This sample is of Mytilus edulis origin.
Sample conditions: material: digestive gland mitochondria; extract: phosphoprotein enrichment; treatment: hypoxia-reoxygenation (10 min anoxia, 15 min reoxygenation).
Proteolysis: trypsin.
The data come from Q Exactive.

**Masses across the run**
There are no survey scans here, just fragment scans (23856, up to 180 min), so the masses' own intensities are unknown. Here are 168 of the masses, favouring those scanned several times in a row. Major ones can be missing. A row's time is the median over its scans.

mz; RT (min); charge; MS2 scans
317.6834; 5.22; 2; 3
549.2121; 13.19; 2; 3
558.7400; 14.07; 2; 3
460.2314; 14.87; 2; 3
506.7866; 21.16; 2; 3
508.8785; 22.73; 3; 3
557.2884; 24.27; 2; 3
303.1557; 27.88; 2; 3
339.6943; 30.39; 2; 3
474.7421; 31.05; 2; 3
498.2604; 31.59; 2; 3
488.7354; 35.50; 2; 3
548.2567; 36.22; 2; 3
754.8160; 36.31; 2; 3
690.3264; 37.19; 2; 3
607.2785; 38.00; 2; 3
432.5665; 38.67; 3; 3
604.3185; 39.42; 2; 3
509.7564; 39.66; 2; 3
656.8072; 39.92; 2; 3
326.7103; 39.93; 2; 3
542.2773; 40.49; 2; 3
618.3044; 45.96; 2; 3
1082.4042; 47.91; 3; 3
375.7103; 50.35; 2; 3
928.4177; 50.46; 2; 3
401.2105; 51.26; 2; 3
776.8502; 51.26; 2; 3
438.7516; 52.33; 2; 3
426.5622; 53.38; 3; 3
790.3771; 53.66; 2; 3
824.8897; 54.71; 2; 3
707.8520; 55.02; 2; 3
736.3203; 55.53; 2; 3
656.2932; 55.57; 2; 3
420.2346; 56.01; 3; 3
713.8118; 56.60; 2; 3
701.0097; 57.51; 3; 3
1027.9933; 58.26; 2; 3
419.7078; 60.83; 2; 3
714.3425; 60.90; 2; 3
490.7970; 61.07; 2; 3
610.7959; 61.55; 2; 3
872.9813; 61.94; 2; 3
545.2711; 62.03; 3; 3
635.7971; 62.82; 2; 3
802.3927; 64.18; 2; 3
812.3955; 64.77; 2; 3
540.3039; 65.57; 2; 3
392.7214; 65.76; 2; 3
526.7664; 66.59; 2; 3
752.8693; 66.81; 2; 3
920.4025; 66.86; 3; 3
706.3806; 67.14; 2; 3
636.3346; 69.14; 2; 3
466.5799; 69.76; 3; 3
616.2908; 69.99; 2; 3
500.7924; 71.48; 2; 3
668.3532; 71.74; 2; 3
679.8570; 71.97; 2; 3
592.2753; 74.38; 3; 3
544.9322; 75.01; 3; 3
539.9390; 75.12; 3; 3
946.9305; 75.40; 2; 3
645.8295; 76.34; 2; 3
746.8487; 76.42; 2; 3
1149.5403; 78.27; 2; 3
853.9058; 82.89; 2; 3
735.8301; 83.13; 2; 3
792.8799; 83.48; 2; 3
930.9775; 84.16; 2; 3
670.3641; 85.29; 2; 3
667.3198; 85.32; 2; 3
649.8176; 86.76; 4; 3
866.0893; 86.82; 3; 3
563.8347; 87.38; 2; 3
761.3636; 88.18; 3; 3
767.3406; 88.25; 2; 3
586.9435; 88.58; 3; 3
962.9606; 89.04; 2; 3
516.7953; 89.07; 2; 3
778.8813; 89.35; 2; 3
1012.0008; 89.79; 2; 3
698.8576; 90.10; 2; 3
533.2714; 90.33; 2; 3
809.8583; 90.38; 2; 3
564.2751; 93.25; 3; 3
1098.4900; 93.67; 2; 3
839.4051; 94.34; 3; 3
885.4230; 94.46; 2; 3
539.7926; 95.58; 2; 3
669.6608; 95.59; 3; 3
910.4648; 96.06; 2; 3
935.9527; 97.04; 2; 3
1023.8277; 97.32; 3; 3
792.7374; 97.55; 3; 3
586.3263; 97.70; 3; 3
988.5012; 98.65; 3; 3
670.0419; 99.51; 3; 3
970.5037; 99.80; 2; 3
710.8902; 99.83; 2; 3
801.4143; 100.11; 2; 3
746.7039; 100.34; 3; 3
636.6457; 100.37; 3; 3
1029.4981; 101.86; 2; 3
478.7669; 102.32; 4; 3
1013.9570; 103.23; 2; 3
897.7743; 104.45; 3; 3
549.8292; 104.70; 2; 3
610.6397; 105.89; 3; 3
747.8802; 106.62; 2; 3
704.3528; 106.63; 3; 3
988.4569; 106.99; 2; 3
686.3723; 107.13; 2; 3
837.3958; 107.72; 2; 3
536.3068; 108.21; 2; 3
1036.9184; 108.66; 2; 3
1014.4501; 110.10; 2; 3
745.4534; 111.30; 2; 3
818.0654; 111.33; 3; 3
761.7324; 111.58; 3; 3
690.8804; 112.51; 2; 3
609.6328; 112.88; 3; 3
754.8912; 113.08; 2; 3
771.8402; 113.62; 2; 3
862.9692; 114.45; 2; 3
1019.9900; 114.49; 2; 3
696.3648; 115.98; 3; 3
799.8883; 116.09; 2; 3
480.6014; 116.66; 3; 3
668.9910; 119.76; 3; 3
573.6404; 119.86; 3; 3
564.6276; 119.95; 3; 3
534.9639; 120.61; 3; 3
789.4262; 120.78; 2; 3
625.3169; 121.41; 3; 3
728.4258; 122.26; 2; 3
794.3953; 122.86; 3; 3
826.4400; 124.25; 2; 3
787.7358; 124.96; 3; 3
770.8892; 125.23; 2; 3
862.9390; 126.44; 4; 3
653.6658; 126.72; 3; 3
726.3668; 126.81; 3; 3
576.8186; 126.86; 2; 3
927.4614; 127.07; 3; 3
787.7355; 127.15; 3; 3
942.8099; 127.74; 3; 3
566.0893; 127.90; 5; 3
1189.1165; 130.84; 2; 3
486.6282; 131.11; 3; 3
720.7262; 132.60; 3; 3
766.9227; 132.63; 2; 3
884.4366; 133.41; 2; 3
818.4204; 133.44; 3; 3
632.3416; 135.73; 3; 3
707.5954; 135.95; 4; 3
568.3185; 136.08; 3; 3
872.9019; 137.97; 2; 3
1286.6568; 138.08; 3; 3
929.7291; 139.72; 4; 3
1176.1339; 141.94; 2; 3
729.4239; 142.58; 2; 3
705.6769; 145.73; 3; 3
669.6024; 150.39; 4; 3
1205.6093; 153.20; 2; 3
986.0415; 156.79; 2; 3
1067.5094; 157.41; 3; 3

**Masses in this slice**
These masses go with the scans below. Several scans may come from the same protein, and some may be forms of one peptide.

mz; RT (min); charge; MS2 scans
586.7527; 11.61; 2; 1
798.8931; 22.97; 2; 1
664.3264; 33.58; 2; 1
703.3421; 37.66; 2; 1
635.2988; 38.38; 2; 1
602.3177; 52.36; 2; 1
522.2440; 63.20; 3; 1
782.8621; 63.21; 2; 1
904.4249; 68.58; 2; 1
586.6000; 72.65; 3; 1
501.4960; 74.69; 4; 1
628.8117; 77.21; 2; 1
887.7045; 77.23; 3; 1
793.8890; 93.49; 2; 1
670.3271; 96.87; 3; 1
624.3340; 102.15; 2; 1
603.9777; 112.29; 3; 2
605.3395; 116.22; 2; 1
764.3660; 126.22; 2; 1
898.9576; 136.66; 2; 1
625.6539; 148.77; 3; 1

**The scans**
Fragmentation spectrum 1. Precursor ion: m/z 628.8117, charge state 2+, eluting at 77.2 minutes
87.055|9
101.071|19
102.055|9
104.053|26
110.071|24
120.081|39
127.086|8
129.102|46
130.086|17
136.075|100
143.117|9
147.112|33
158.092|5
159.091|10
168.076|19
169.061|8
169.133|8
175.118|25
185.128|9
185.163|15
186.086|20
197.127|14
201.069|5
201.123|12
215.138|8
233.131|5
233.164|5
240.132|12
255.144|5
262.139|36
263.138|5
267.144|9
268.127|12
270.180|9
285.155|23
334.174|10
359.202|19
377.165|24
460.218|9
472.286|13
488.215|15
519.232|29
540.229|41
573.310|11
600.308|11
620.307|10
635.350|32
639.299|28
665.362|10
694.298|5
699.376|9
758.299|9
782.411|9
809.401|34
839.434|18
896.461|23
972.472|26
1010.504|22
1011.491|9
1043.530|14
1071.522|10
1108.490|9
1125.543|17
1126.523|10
Fragment matches:
101.071	a1+
129.102	y1-H2O+
130.086	y1-NH3+
136.075	immonium Y
147.112	y1+
158.092	a2+
168.076	b2-H2O+
169.061	b2-NH3+
186.086	b2+
262.139	y2+
263.138	internal VY
267.144	b3-H2O+
268.127	b3-NH3+
270.180	internal GIV
285.155	b3+
334.174	internal YGI
377.165	y3+
488.215	b5-NH3+
540.229	y4+
600.308	b6-H2O+
639.299	y5+
699.376	b7-H2O+
809.401	y7+
972.472	y8+
1071.522	y9+
Assignment: QGVYGIVYDDK (prob. 99%)
From: CPD (MEDL_19224, A0A8S3RAL8)

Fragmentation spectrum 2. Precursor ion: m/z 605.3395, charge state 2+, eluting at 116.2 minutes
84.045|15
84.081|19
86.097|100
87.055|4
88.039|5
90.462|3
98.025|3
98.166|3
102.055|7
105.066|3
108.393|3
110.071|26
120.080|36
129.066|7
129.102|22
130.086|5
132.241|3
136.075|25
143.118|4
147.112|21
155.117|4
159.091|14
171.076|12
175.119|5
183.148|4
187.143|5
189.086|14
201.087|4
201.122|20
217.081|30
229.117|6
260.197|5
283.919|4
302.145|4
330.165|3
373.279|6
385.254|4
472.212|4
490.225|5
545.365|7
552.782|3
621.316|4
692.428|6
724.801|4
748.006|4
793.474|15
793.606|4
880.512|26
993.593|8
Fragment matches:
84.081	immonium K-NH3
86.097	immonium L/I
88.039	immonium D
120.080	immonium F
129.102	y1-H2O+
130.086	y1-NH3+
147.112	y1+
189.086	a2+
201.122	internal IS
217.081	b2+
229.117	internal DI
260.197	y2+
330.165	b3+
373.279	y3+
545.365	y5+
692.428	y6+
793.474	y7+
880.512	y8+
993.593	y9+
Assignment: TDISTFTAILK (prob. 99%)
From: UBR4 (MEDL_22817, A0A8S3RQ56)

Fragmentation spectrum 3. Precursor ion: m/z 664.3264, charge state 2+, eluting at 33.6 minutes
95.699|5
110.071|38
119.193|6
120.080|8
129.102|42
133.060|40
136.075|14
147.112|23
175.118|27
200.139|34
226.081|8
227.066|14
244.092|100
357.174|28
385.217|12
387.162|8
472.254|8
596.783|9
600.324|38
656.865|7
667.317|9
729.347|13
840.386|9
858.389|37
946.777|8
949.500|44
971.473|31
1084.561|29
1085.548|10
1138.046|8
Fragment matches:
110.071	immonium H
129.102	y1-H2O+
147.112	y1+
226.081	b2-H2O+
227.066	b2-NH3+
244.092	b2+
357.174	b3+
385.217	y3+
729.347	y6+
840.386	y7-H2O+
858.389	y7+
971.473	y8+
1084.561	y9+
Assignment: DQLLEEQSHTK (prob. 99%)
From: Sarcolemmal membrane-associated protein (MEDL_66426, A0A8S3VAH1)

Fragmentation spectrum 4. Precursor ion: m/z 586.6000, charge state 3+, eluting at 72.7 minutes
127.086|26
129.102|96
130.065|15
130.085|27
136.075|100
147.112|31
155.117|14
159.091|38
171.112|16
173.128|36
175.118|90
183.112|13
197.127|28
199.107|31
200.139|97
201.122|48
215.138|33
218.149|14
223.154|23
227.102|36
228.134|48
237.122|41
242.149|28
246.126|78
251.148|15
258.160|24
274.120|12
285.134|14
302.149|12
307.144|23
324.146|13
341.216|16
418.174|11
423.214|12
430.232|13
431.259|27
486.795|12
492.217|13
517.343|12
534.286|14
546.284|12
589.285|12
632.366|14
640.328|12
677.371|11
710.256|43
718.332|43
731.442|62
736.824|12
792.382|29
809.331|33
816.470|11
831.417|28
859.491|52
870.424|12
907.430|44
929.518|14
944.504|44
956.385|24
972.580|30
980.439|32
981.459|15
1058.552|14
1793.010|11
Fragment matches:
129.102	y1-H2O+
130.085	y1-NH3+
147.112	y1+
159.091	immonium W
258.160	a2+
307.144	y2+
418.174	y3-NH3+
423.214	b3+
710.256	y5+
736.824	y11++
809.331	y6+
956.385	y7+
Assignment: VWHIEHFVC[Carbamidomethyl]DQC[Carbamidomethyl]K (prob. 90%)
From: PXN (MEDL_15330, A0A8S3R120)

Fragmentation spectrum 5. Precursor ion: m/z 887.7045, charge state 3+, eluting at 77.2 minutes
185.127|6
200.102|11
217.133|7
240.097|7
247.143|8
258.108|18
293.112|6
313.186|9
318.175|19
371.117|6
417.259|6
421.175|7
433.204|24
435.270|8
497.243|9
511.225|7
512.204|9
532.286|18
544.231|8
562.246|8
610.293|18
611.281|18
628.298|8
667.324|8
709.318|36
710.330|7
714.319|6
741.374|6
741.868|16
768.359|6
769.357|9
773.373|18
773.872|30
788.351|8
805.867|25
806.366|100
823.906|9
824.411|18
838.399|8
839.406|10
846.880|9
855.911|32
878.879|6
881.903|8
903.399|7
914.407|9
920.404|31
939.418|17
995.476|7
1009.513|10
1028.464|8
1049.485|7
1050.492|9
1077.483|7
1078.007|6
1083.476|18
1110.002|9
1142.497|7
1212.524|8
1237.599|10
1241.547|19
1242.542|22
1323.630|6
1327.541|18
Fragment matches:
200.102	b2+
293.112	internal EY
318.175	y3+
433.204	y4+
511.225	b6-H2O+
512.204	b6-NH3+
544.231	y5-H2O+
562.246	y5+
610.293	b7-H2O+
611.281	b7-NH3+
628.298	b7+
667.324	b8-H2O+
709.318	y6+
768.359	b9-H2O+
769.357	b9-NH3+
788.351	y7-H2O+
806.366	y7+
903.399	y8-NH3+
920.404	y8+
1083.476	y9+
1212.524	y10+
1327.541	y11+
Assignment: QATGGNVGTN[Deamidated]QGTM[Oxidation]DEYNPFEDGNK (prob. 55%); QATGGNVGTNQ[Deamidated]GTM[Oxidation]DEYNPFEDGNK (prob. 20%); QATGGNVGTNQGTM[Oxidation]DEYNPFEDGNK with an M+1 precursor (prob. 15%)
The 1 Da shift has two readings: isotope or deamidation.
From: Secretory carrier-associated membrane protein (MEDL_32525, A0A8S3SJW0)

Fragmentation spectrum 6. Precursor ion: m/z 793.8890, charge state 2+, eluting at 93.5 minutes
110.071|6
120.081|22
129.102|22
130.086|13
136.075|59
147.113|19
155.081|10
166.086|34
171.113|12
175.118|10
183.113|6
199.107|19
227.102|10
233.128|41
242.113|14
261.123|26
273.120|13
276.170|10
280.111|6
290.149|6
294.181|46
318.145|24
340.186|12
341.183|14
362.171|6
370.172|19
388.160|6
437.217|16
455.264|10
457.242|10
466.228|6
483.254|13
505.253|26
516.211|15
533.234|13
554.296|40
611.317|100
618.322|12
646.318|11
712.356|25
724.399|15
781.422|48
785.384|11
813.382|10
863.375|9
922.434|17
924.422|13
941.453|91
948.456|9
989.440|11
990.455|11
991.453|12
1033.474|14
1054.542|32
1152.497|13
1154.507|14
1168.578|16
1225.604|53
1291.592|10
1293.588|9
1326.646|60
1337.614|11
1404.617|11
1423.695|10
Fragment matches:
120.081	immonium F
129.102	y1-H2O+
130.086	y1-NH3+
136.075	immonium Y
147.113	y1+
155.081	internal GP
171.113	internal GI
199.107	internal PT
233.128	a2+
261.123	b2+
273.120	internal TGN
276.170	y2-H2O+
294.181	y2+
318.145	internal GPY
362.171	b3+
370.172	internal PTGN
457.242	y3+
483.254	internal PTGNI
516.211	b5-NH3+
533.234	b5+
554.296	y4+
611.317	y5+
618.322	a6+
646.318	b6+
712.356	y13++
724.399	y6+
781.422	y7+
863.375	b8+
924.422	y8-NH3+
941.453	y8+
1033.474	b10+
1054.542	y9+
1168.578	y10+
1225.604	y11+
1293.588	b12+
1326.646	y12+
1423.695	y13+
Assignment: YPTGNIC[Carbamidomethyl]GIGPYFK (prob. 99%)
From: NADH dehydrogenase [ubiquinone] 1 alpha subcomplex subunit 9, mitochondrial (MEDL_16880, A0A8S3R5Y8)

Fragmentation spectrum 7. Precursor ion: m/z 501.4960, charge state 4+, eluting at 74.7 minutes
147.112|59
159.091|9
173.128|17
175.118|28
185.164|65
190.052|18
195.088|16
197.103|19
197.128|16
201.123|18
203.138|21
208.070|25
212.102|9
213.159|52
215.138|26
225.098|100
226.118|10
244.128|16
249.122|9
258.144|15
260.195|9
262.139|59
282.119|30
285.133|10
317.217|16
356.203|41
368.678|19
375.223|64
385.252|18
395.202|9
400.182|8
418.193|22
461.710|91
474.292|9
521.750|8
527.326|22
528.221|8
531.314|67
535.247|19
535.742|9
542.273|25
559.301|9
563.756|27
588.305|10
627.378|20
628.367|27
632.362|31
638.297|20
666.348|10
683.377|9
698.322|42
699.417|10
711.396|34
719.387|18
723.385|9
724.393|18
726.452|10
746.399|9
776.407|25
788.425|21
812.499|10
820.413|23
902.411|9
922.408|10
Fragment matches:
147.112	y1+
185.164	internal VL-CO
195.088	internal HG
197.103	a2+
213.159	internal VL
225.098	b2+
244.128	y2-H2O+
258.144	internal TGV
262.139	y2+
282.119	b3+
285.133	internal FH
368.678	b7++
375.223	y3+
395.202	b4+
461.710	b9++
474.292	y4+
531.314	y5+
535.247	b10++
542.273	b5+
563.756	b11++
632.362	y6+
719.387	y7+
776.407	y8+
922.408	b9+
Assignment: SHGIFHGADFGTGSTGVLDK (prob. 99%)
From: CPD (MEDL_19224, A0A8S3RAL8)

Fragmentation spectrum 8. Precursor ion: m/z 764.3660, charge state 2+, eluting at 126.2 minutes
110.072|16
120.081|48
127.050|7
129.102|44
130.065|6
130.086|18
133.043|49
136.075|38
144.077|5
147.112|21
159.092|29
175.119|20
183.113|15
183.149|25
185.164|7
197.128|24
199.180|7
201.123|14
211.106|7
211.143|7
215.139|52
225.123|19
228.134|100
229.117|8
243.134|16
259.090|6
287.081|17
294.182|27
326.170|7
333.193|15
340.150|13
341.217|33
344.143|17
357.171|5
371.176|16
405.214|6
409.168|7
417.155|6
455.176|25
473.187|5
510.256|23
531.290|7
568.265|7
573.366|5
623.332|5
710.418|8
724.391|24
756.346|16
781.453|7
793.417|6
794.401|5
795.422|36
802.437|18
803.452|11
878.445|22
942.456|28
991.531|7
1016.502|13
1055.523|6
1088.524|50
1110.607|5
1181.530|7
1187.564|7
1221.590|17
Fragment matches:
120.081	immonium F
129.102	y1-H2O+
130.086	y1-NH3+
147.112	y1+
215.139	a2+
225.123	b2-H2O+
243.134	b2+
294.182	y2+
340.150	b3-H2O+
344.143	internal LDD
405.214	y3-H2O+
455.176	b4-H2O+
473.187	b4+
510.256	y4+
568.265	b5-H2O+
623.332	y5+
724.391	y6+
795.422	y7+
942.456	y8+
1221.590	y11-CH4SO+
Assignment: ELDDLM[Oxidation]ATLSEFK (prob. 99%)
From: PXN (MEDL_15330, A0A8S3R120)

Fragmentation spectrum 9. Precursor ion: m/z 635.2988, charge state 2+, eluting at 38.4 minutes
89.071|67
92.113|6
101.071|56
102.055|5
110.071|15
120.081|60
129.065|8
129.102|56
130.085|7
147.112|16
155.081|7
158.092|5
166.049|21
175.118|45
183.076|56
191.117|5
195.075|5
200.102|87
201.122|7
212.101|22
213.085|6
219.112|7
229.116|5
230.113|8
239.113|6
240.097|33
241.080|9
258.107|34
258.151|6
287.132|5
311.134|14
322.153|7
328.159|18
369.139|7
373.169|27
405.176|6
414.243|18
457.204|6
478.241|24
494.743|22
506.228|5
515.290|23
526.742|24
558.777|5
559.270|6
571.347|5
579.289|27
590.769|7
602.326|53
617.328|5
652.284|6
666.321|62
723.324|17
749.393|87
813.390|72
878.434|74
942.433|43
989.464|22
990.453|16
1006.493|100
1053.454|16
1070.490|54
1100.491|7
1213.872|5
Fragment matches:
101.071	immonium Q
102.055	immonium E
120.081	immonium F
158.092	y1-NH3+
175.118	y1+
183.076	b2-NH3+
200.102	b2+
230.113	internal QE-CO
240.097	internal QE-H2O
258.107	internal QE
311.134	b3-NH3+
322.153	y2+
328.159	b3+
405.176	internal QEF
414.243	y4-CH4SO+
457.204	b4+
478.241	y4+
515.290	y5-CH4SO+
526.742	y9-H2O++
579.289	y5+
590.769	y10-H2O++
602.326	y6-CH4SO+
666.321	y6+
749.393	y7-CH4SO+
813.390	y7+
878.434	y8-CH4SO+
942.433	y8+
1006.493	y9-CH4SO+
1053.454	y9-NH3+
1070.490	y9+
Assignment: AQQEFSTGVM[Oxidation]R (prob. 99%)
From: Secretory carrier-associated membrane protein (MEDL_32525, A0A8S3SJW0)

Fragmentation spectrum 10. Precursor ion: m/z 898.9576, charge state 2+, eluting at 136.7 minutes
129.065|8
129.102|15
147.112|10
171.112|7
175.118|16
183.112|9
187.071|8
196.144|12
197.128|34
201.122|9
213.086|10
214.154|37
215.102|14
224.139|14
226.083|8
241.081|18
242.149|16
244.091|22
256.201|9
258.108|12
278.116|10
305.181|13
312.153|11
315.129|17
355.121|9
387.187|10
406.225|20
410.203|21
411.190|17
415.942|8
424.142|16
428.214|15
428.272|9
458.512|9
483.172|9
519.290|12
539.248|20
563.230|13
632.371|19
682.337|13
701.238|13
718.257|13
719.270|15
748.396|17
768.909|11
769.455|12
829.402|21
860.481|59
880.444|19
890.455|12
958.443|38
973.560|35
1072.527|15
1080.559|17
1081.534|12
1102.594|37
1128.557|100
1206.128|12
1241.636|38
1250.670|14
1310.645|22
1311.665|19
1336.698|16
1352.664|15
Fragment matches:
129.102	y1-H2O+
147.112	y1+
201.122	y2-NH3+
214.154	a2+
224.139	b2-H2O+
242.149	b2+
305.181	y3+
315.129	internal ADQ
406.225	y4+
410.203	b4-H2O+
411.190	b4-NH3+
428.214	b4+
539.248	b5-NH3+
682.337	y6+
829.402	y7+
958.443	y8+
1128.557	y10+
1241.636	y11+
1352.664	y12-NH3+
Assignment: QLADQLGLEFFETSAK (prob. 99%)
From: RAB3C (MEDL_24822, A0A8S3S1M6)

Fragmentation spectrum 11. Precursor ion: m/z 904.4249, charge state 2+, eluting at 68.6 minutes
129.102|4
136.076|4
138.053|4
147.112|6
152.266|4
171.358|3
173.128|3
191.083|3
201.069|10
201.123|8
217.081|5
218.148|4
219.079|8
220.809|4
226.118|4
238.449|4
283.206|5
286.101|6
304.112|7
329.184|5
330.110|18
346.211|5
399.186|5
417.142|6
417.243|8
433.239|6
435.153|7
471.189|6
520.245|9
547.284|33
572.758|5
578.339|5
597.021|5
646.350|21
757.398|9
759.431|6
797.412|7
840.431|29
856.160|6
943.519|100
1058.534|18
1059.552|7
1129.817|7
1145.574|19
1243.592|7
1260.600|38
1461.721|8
Fragment matches:
129.102	y1-H2O+
147.112	y1+
191.083	a2+
201.069	b2-H2O+
201.123	y2-NH3+
217.081	internal SE
218.148	y2+
219.079	b2+
286.101	internal SES-H2O
304.112	internal SES
329.184	y3-NH3+
330.110	b3-H2O+
346.211	y3+
417.142	b4-H2O+
433.239	y4+
435.153	b4+
547.284	y5+
646.350	y6+
759.431	y7+
943.519	y9+
1058.534	y10+
1145.574	y11+
1260.600	y12+
Assignment: MSESLDSDPSLVNSQAK (prob. 99%)
From: RAB3C (MEDL_24822, A0A8S3S1M6)

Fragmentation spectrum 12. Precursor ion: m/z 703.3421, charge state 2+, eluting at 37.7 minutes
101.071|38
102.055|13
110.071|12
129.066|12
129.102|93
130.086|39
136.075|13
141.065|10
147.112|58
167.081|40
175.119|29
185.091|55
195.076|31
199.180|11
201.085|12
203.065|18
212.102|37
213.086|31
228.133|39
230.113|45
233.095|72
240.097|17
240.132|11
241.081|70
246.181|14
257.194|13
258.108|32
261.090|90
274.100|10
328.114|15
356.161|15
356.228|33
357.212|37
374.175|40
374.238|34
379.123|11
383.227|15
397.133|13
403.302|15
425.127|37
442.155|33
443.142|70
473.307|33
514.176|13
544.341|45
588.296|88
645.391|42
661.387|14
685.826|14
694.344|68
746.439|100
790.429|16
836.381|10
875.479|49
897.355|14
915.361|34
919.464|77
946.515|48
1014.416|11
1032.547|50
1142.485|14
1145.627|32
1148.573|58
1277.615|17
Fragment matches:
101.071	a1+
102.055	immonium E
129.102	y1-H2O+
130.086	y1-NH3+
147.112	y1+
201.085	internal AE
203.065	internal SD
228.133	internal VQ
230.113	a2+
240.097	b2-H2O+
241.081	b2-NH3+
246.181	y2+
258.108	b2+
274.100	internal SDA
328.114	b3-NH3+
356.228	y3-H2O+
357.212	y3-NH3+
374.238	y3+
442.155	b4-H2O+
443.142	b4-NH3+
473.307	y4+
514.176	b5-NH3+
544.341	y5+
645.391	y6+
746.439	y7+
875.479	y8+
915.361	b9-H2O+
946.515	y9+
1142.485	b11-H2O+
1148.573	y11+
1277.615	y12+
Assignment: QESDAETTAVQVK (prob. 99%)
From: UBR4 (MEDL_22817, A0A8S3RQ56)
Likely interfering peptide: EMLIEEEEKKK (2+, m/z 703.37): b2+ 261.090, b3+ 374.175, y3+ 403.302, y5+ 661.387, y6+ 790.429, y7+ 919.464, y8+ 1032.547

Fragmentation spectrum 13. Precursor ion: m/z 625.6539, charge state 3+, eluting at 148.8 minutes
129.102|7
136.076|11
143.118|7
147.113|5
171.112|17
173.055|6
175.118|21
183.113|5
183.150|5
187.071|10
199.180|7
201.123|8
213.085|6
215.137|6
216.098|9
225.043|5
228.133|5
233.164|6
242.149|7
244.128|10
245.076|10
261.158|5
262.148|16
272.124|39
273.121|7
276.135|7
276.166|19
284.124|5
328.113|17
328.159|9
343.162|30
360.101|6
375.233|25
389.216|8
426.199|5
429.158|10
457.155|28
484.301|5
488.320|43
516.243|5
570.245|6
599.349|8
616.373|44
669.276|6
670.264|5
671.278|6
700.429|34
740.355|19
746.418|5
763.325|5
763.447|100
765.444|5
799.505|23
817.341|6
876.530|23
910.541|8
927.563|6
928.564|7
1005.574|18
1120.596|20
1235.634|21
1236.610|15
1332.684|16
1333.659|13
Fragment matches: nothing assigned
Assignment: unassigned

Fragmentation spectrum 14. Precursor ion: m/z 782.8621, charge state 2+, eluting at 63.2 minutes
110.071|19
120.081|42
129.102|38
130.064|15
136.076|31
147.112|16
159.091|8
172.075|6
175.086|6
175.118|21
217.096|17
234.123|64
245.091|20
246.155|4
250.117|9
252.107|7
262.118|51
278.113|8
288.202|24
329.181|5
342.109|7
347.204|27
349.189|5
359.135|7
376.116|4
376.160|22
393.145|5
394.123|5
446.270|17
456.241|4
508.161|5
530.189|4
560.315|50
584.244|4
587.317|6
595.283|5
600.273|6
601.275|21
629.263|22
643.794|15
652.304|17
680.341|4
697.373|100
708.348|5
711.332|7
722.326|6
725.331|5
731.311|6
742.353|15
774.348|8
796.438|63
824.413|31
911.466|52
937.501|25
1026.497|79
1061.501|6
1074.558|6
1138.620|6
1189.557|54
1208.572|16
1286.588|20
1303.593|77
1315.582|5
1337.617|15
Fragment matches:
110.071	immonium H
120.081	immonium F
136.076	immonium Y
175.118	y1+
234.123	a2+
245.091	b2-NH3+
246.155	y2+
250.117	internal NY-CO
252.107	internal HN
262.118	b2+
278.113	internal NY
347.204	y3+
349.189	y6++
359.135	b3-NH3+
376.160	b3+
394.123	internal YDD
446.270	y4+
456.241	y8++
560.315	y5+
595.283	y10++
643.794	y11-NH3++
652.304	y11++
680.341	y6-NH3+
697.373	y6+
774.348	precursor-NH3++
796.438	y7+
911.466	y8+
1026.497	y9+
1189.557	y10+
1286.588	y11-NH3+
1303.593	y11+
Assignment: NFNYDDVHNVTAR (prob. 99%)
From: NADH dehydrogenase [ubiquinone] 1 alpha subcomplex subunit 9, mitochondrial (MEDL_16880, A0A8S3R5Y8)

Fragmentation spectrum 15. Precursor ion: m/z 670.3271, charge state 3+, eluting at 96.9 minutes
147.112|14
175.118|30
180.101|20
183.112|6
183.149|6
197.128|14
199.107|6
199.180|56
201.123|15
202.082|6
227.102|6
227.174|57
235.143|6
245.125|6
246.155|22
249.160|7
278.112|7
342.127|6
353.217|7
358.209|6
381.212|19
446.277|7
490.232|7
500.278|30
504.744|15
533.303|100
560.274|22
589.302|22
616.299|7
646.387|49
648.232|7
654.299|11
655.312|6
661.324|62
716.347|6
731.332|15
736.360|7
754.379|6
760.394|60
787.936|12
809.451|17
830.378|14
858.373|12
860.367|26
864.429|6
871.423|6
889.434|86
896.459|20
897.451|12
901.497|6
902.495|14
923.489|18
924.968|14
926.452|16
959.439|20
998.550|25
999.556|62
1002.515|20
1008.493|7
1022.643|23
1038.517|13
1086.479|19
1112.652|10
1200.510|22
Fragment matches:
175.118	y1+
245.125	y2-NH3+
358.209	y3-NH3+
533.303	y5+
646.387	y6+
648.232	b6+
787.936	y14++
809.451	y7+
830.378	a8+
858.373	b8+
896.459	y16++
923.489	y8+
924.968	y17++
1038.517	y9+
1086.479	b10+
1200.510	b11+
Assignment: C[Carbamidomethyl]GGC[Carbamidomethyl]GRPILDNYISALSR (prob. 99%)
From: PXN (MEDL_15330, A0A8S3R120)

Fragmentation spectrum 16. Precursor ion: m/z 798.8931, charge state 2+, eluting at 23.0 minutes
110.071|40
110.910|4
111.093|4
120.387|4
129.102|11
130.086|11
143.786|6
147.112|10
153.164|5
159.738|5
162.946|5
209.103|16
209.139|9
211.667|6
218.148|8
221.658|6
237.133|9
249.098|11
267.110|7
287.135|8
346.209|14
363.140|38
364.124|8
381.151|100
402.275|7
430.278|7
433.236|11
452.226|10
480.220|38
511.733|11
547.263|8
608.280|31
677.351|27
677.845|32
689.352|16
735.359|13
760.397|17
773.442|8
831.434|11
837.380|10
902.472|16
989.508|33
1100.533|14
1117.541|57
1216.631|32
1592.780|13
Fragment matches:
110.071	immonium H
129.102	y1-H2O+
130.086	y1-NH3+
147.112	y1+
209.139	internal HV-CO
218.148	y2+
237.133	internal HV
249.098	internal EH-H2O
267.110	internal EH
287.135	internal QSA
346.209	y4+
363.140	b3-H2O+
364.124	b3-NH3+
381.151	b3+
433.236	y5+
452.226	a4+
480.220	b4+
511.733	b10++
547.263	b11++
608.280	b5+
677.351	y15++
689.352	y8+
760.397	y9+
831.434	y10+
837.380	b8+
902.472	y11+
989.508	y12+
1100.533	y13-NH3+
1117.541	y13+
1216.631	y14+
Assignment: NEHVQSAAANAASGAAK (prob. 99%)
From: a variant or close relative of Secretory carrier-associated membrane protein (MEDL_32525, A0A8S3SJW0)

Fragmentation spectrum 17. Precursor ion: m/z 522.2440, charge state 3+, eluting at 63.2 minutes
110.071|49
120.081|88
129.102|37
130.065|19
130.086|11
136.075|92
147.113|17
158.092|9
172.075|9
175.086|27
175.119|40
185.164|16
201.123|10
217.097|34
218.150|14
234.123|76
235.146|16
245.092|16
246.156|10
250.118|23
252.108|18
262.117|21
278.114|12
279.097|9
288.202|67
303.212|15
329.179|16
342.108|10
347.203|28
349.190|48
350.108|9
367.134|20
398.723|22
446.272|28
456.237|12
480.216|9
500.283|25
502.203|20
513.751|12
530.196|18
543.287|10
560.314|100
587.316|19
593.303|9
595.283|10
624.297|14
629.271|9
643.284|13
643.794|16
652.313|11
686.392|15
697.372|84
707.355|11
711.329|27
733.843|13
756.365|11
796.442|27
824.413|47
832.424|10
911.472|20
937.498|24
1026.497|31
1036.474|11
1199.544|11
The same neutral mass as scan 14, at another charge and at about the same time. Recurring here: scan 14's y5+, y6+, y6++, y7+, y8+, y8++, y9+ and y10++.
Fragment matches:
110.071	immonium H
120.081	immonium F
136.075	immonium Y
158.092	y1-NH3+
175.119	y1+
201.123	internal VT
234.123	a2+
245.092	b2-NH3+
246.156	y2+
250.118	internal NY-CO
252.108	internal HN
262.117	b2+
278.114	internal NY
279.097	internal YD
347.203	y3+
349.190	y6++
398.723	y7++
446.272	y4+
456.237	y8++
513.751	y9++
543.287	y5-NH3+
560.314	y5+
595.283	y10++
643.794	y11-NH3++
697.372	y6+
796.442	y7+
911.472	y8+
1026.497	y9+
Assignment: NFNYDDVHNVTAR (prob. 99%)
From: NADH dehydrogenase [ubiquinone] 1 alpha subcomplex subunit 9, mitochondrial (MEDL_16880, A0A8S3R5Y8)

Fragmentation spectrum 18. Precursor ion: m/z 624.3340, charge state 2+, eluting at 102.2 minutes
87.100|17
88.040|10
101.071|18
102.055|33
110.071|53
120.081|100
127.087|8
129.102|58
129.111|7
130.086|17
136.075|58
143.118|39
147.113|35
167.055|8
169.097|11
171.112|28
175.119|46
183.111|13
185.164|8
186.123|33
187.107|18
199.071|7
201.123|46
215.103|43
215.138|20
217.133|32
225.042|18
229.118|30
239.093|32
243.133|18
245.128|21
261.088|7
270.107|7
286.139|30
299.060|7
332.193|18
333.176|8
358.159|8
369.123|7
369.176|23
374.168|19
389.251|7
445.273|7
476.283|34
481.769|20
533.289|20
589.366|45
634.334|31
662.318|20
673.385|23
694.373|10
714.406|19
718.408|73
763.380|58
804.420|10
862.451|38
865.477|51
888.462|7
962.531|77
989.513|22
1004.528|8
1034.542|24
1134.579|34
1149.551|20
Fragment matches:
88.040	immonium D
102.055	immonium E
120.081	immonium F
143.118	a2+
171.112	b2+
175.119	y1+
270.107	internal GDP
286.139	b3+
374.168	internal PFE
389.251	y3+
476.283	y4+
481.769	y8++
589.366	y5+
718.408	y6+
865.477	y7+
962.531	y8+
1134.579	y10+
Assignment: IGDPFEISTLR (prob. 99%)
From: CARP (MEDL_64383, A0A8S3V3S3)
Likely interfering peptide: VDATVETSLGEK (2+, m/z 624.82): y1+ 147.113, b2+ 215.103, y3+ 333.176, y5+ 533.289, y7+ 763.380, y8+ 862.451, y10+ 1034.542

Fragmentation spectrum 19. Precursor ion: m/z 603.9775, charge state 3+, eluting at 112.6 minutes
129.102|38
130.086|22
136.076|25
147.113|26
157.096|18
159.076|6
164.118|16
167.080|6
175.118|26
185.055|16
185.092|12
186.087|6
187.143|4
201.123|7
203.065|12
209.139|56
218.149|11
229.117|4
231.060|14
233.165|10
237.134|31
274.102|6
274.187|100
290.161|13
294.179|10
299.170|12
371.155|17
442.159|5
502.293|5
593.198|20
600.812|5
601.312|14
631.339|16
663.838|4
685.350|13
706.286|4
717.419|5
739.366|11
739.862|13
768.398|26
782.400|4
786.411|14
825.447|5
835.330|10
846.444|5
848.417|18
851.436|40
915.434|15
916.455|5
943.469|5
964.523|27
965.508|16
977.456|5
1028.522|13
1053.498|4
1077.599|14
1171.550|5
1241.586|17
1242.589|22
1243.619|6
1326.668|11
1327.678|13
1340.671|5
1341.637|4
Fragment matches:
157.096	a2+
167.080	b2-H2O+
175.118	y1+
185.092	b2+
274.102	internal SAD
274.187	y2+
299.170	internal LGQ
371.155	b4+
502.293	y4+
631.339	y5+
663.838	y11++
768.398	y6+
782.400	b8+
848.417	y15-NH3++
851.436	y7-CH4SO+
915.434	y7+
964.523	y8-CH4SO+
1028.522	y8+
1077.599	y9-CH4SO+
1326.668	y11+
1327.678	y11+ isotope
Assignment: PSADLGQLIM[Oxidation]HEIDVR (prob. 99%)
From: NADH dehydrogenase [ubiquinone] 1 alpha subcomplex subunit 9, mitochondrial (MEDL_16880, A0A8S3R5Y8)

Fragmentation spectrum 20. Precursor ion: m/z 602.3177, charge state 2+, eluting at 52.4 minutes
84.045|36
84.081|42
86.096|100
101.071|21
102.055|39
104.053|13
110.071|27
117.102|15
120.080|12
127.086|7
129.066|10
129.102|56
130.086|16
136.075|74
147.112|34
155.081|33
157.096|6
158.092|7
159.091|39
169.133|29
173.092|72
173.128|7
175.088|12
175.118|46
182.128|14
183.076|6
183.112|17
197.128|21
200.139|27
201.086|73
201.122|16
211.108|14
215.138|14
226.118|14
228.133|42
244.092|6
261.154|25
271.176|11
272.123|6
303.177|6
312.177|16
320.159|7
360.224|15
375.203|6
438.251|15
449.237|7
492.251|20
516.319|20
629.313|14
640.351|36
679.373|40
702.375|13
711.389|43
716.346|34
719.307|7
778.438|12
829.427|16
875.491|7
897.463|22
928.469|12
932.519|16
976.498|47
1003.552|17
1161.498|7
Fragment matches:
84.045	immonium Q-NH3
86.096	immonium L/I
101.071	immonium Q
110.071	immonium H
120.080	immonium F
136.075	immonium Y
158.092	y1-NH3+
175.118	y1+
200.139	a2+
211.108	b2-NH3+
228.133	b2+
375.203	b3+
492.251	y4+
629.313	y5+
716.346	y6+
829.427	y7+
976.498	y8+
Assignment: VQFLSHGYPR (prob. 99%)
From: NADH dehydrogenase [ubiquinone] 1 alpha subcomplex subunit 9, mitochondrial (MEDL_16880, A0A8S3R5Y8)

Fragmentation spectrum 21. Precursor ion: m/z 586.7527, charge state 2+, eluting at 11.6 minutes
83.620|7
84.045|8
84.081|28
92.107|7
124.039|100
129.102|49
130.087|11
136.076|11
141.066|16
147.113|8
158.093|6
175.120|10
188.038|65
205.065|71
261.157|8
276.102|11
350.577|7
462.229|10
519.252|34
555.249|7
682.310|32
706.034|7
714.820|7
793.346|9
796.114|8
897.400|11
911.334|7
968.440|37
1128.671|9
Fragment matches:
84.045	immonium Q-NH3
84.081	immonium K-NH3
129.102	y1-H2O+
130.087	y1-NH3+
136.076	immonium Y
141.066	b2-CH4SO+
147.113	y1+
205.065	b2+
261.157	y2+
276.102	b3+
462.229	y4+
519.252	y5+
682.310	y6+
793.346	y7-NH3+
897.400	y8+
968.440	y9+
Assignment: GM[Oxidation]ASQYGSNNK (prob. 99%)
From: Secretory carrier-associated membrane protein (MEDL_32525, A0A8S3SJW0)

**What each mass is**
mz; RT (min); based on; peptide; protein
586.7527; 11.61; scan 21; GM[Oxidation]ASQYGSNNK; Secretory carrier-associated membrane protein (A0A8S3SJW0)
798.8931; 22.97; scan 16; NEHVQSAAANAASGAAK; a variant or close relative of Secretory carrier-associated membrane protein (A0A8S3SJW0)
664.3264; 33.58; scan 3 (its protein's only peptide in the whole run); DQLLEEQSHTK; Sarcolemmal membrane-associated protein (A0A8S3VAH1) (rests on one peptide)
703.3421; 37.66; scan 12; QESDAETTAVQVK; UBR4 (A0A8S3RQ56)
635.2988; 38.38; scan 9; AQQEFSTGVM[Oxidation]R; Secretory carrier-associated membrane protein (A0A8S3SJW0)
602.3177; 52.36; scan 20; VQFLSHGYPR; NADH dehydrogenase [ubiquinone] 1 alpha subcomplex subunit 9, mitochondrial (A0A8S3R5Y8)
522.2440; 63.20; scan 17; NFNYDDVHNVTAR; NADH dehydrogenase [ubiquinone] 1 alpha subcomplex subunit 9, mitochondrial (A0A8S3R5Y8)
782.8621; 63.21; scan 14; NFNYDDVHNVTAR; NADH dehydrogenase [ubiquinone] 1 alpha subcomplex subunit 9, mitochondrial (A0A8S3R5Y8)
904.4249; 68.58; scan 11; MSESLDSDPSLVNSQAK; RAB3C (A0A8S3S1M6)
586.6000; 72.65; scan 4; VWHIEHFVC[Carbamidomethyl]DQC[Carbamidomethyl]K; PXN (A0A8S3R120)
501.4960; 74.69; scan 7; SHGIFHGADFGTGSTGVLDK; CPD (A0A8S3RAL8)
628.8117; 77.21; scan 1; QGVYGIVYDDK; CPD (A0A8S3RAL8)
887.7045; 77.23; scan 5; QATGGNVGTN[Deamidated]QGTM[Oxidation]DEYNPFEDGNK (uncertain); Secretory carrier-associated membrane protein (A0A8S3SJW0)
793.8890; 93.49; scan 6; YPTGNIC[Carbamidomethyl]GIGPYFK; NADH dehydrogenase [ubiquinone] 1 alpha subcomplex subunit 9, mitochondrial (A0A8S3R5Y8)
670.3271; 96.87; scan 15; C[Carbamidomethyl]GGC[Carbamidomethyl]GRPILDNYISALSR; PXN (A0A8S3R120)
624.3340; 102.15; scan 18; IGDPFEISTLR; CARP (A0A8S3V3S3)
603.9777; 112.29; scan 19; PSADLGQLIM[Oxidation]HEIDVR; NADH dehydrogenase [ubiquinone] 1 alpha subcomplex subunit 9, mitochondrial (A0A8S3R5Y8)
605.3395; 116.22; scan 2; TDISTFTAILK; UBR4 (A0A8S3RQ56)
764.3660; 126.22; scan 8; ELDDLM[Oxidation]ATLSEFK; PXN (A0A8S3R120)
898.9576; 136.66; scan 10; QLADQLGLEFFETSAK; RAB3C (A0A8S3S1M6)
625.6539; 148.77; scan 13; unassigned; -

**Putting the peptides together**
- Scans 1 and 7: 2 peptides of CPD (MEDL_19224, A0A8S3RAL8). These scans cover residues 882-901 and 946-956 of its 1791 residues.
- Scans 2 and 12: 2 peptides of UBR4 (MEDL_22817, A0A8S3RQ56). These scans cover residues 124-134 and 144-156 of its 1625 residues.
- Scans 4, 8 and 15: 3 peptides of PXN (MEDL_15330, A0A8S3R120). These scans cover residues 102-114, 207-219 and 307-324 of its 422 residues.
- Scans 5, 9, 16 and 21: 4 peptides of Secretory carrier-associated membrane protein (MEDL_32525, A0A8S3SJW0) or of its close relatives.
- Scans 6, 14, 17, 19 and 20: 4 peptides of NADH dehydrogenase [ubiquinone] 1 alpha subcomplex subunit 9, mitochondrial (MEDL_16880, A0A8S3R5Y8). These scans cover residues 94-109, 136-148, 294-307 and 316-325 of its 397 residues.
- Scans 10 and 11: 2 peptides of RAB3C (MEDL_24822, A0A8S3S1M6). These scans cover residues 203-218 and 238-254 of its 271 residues.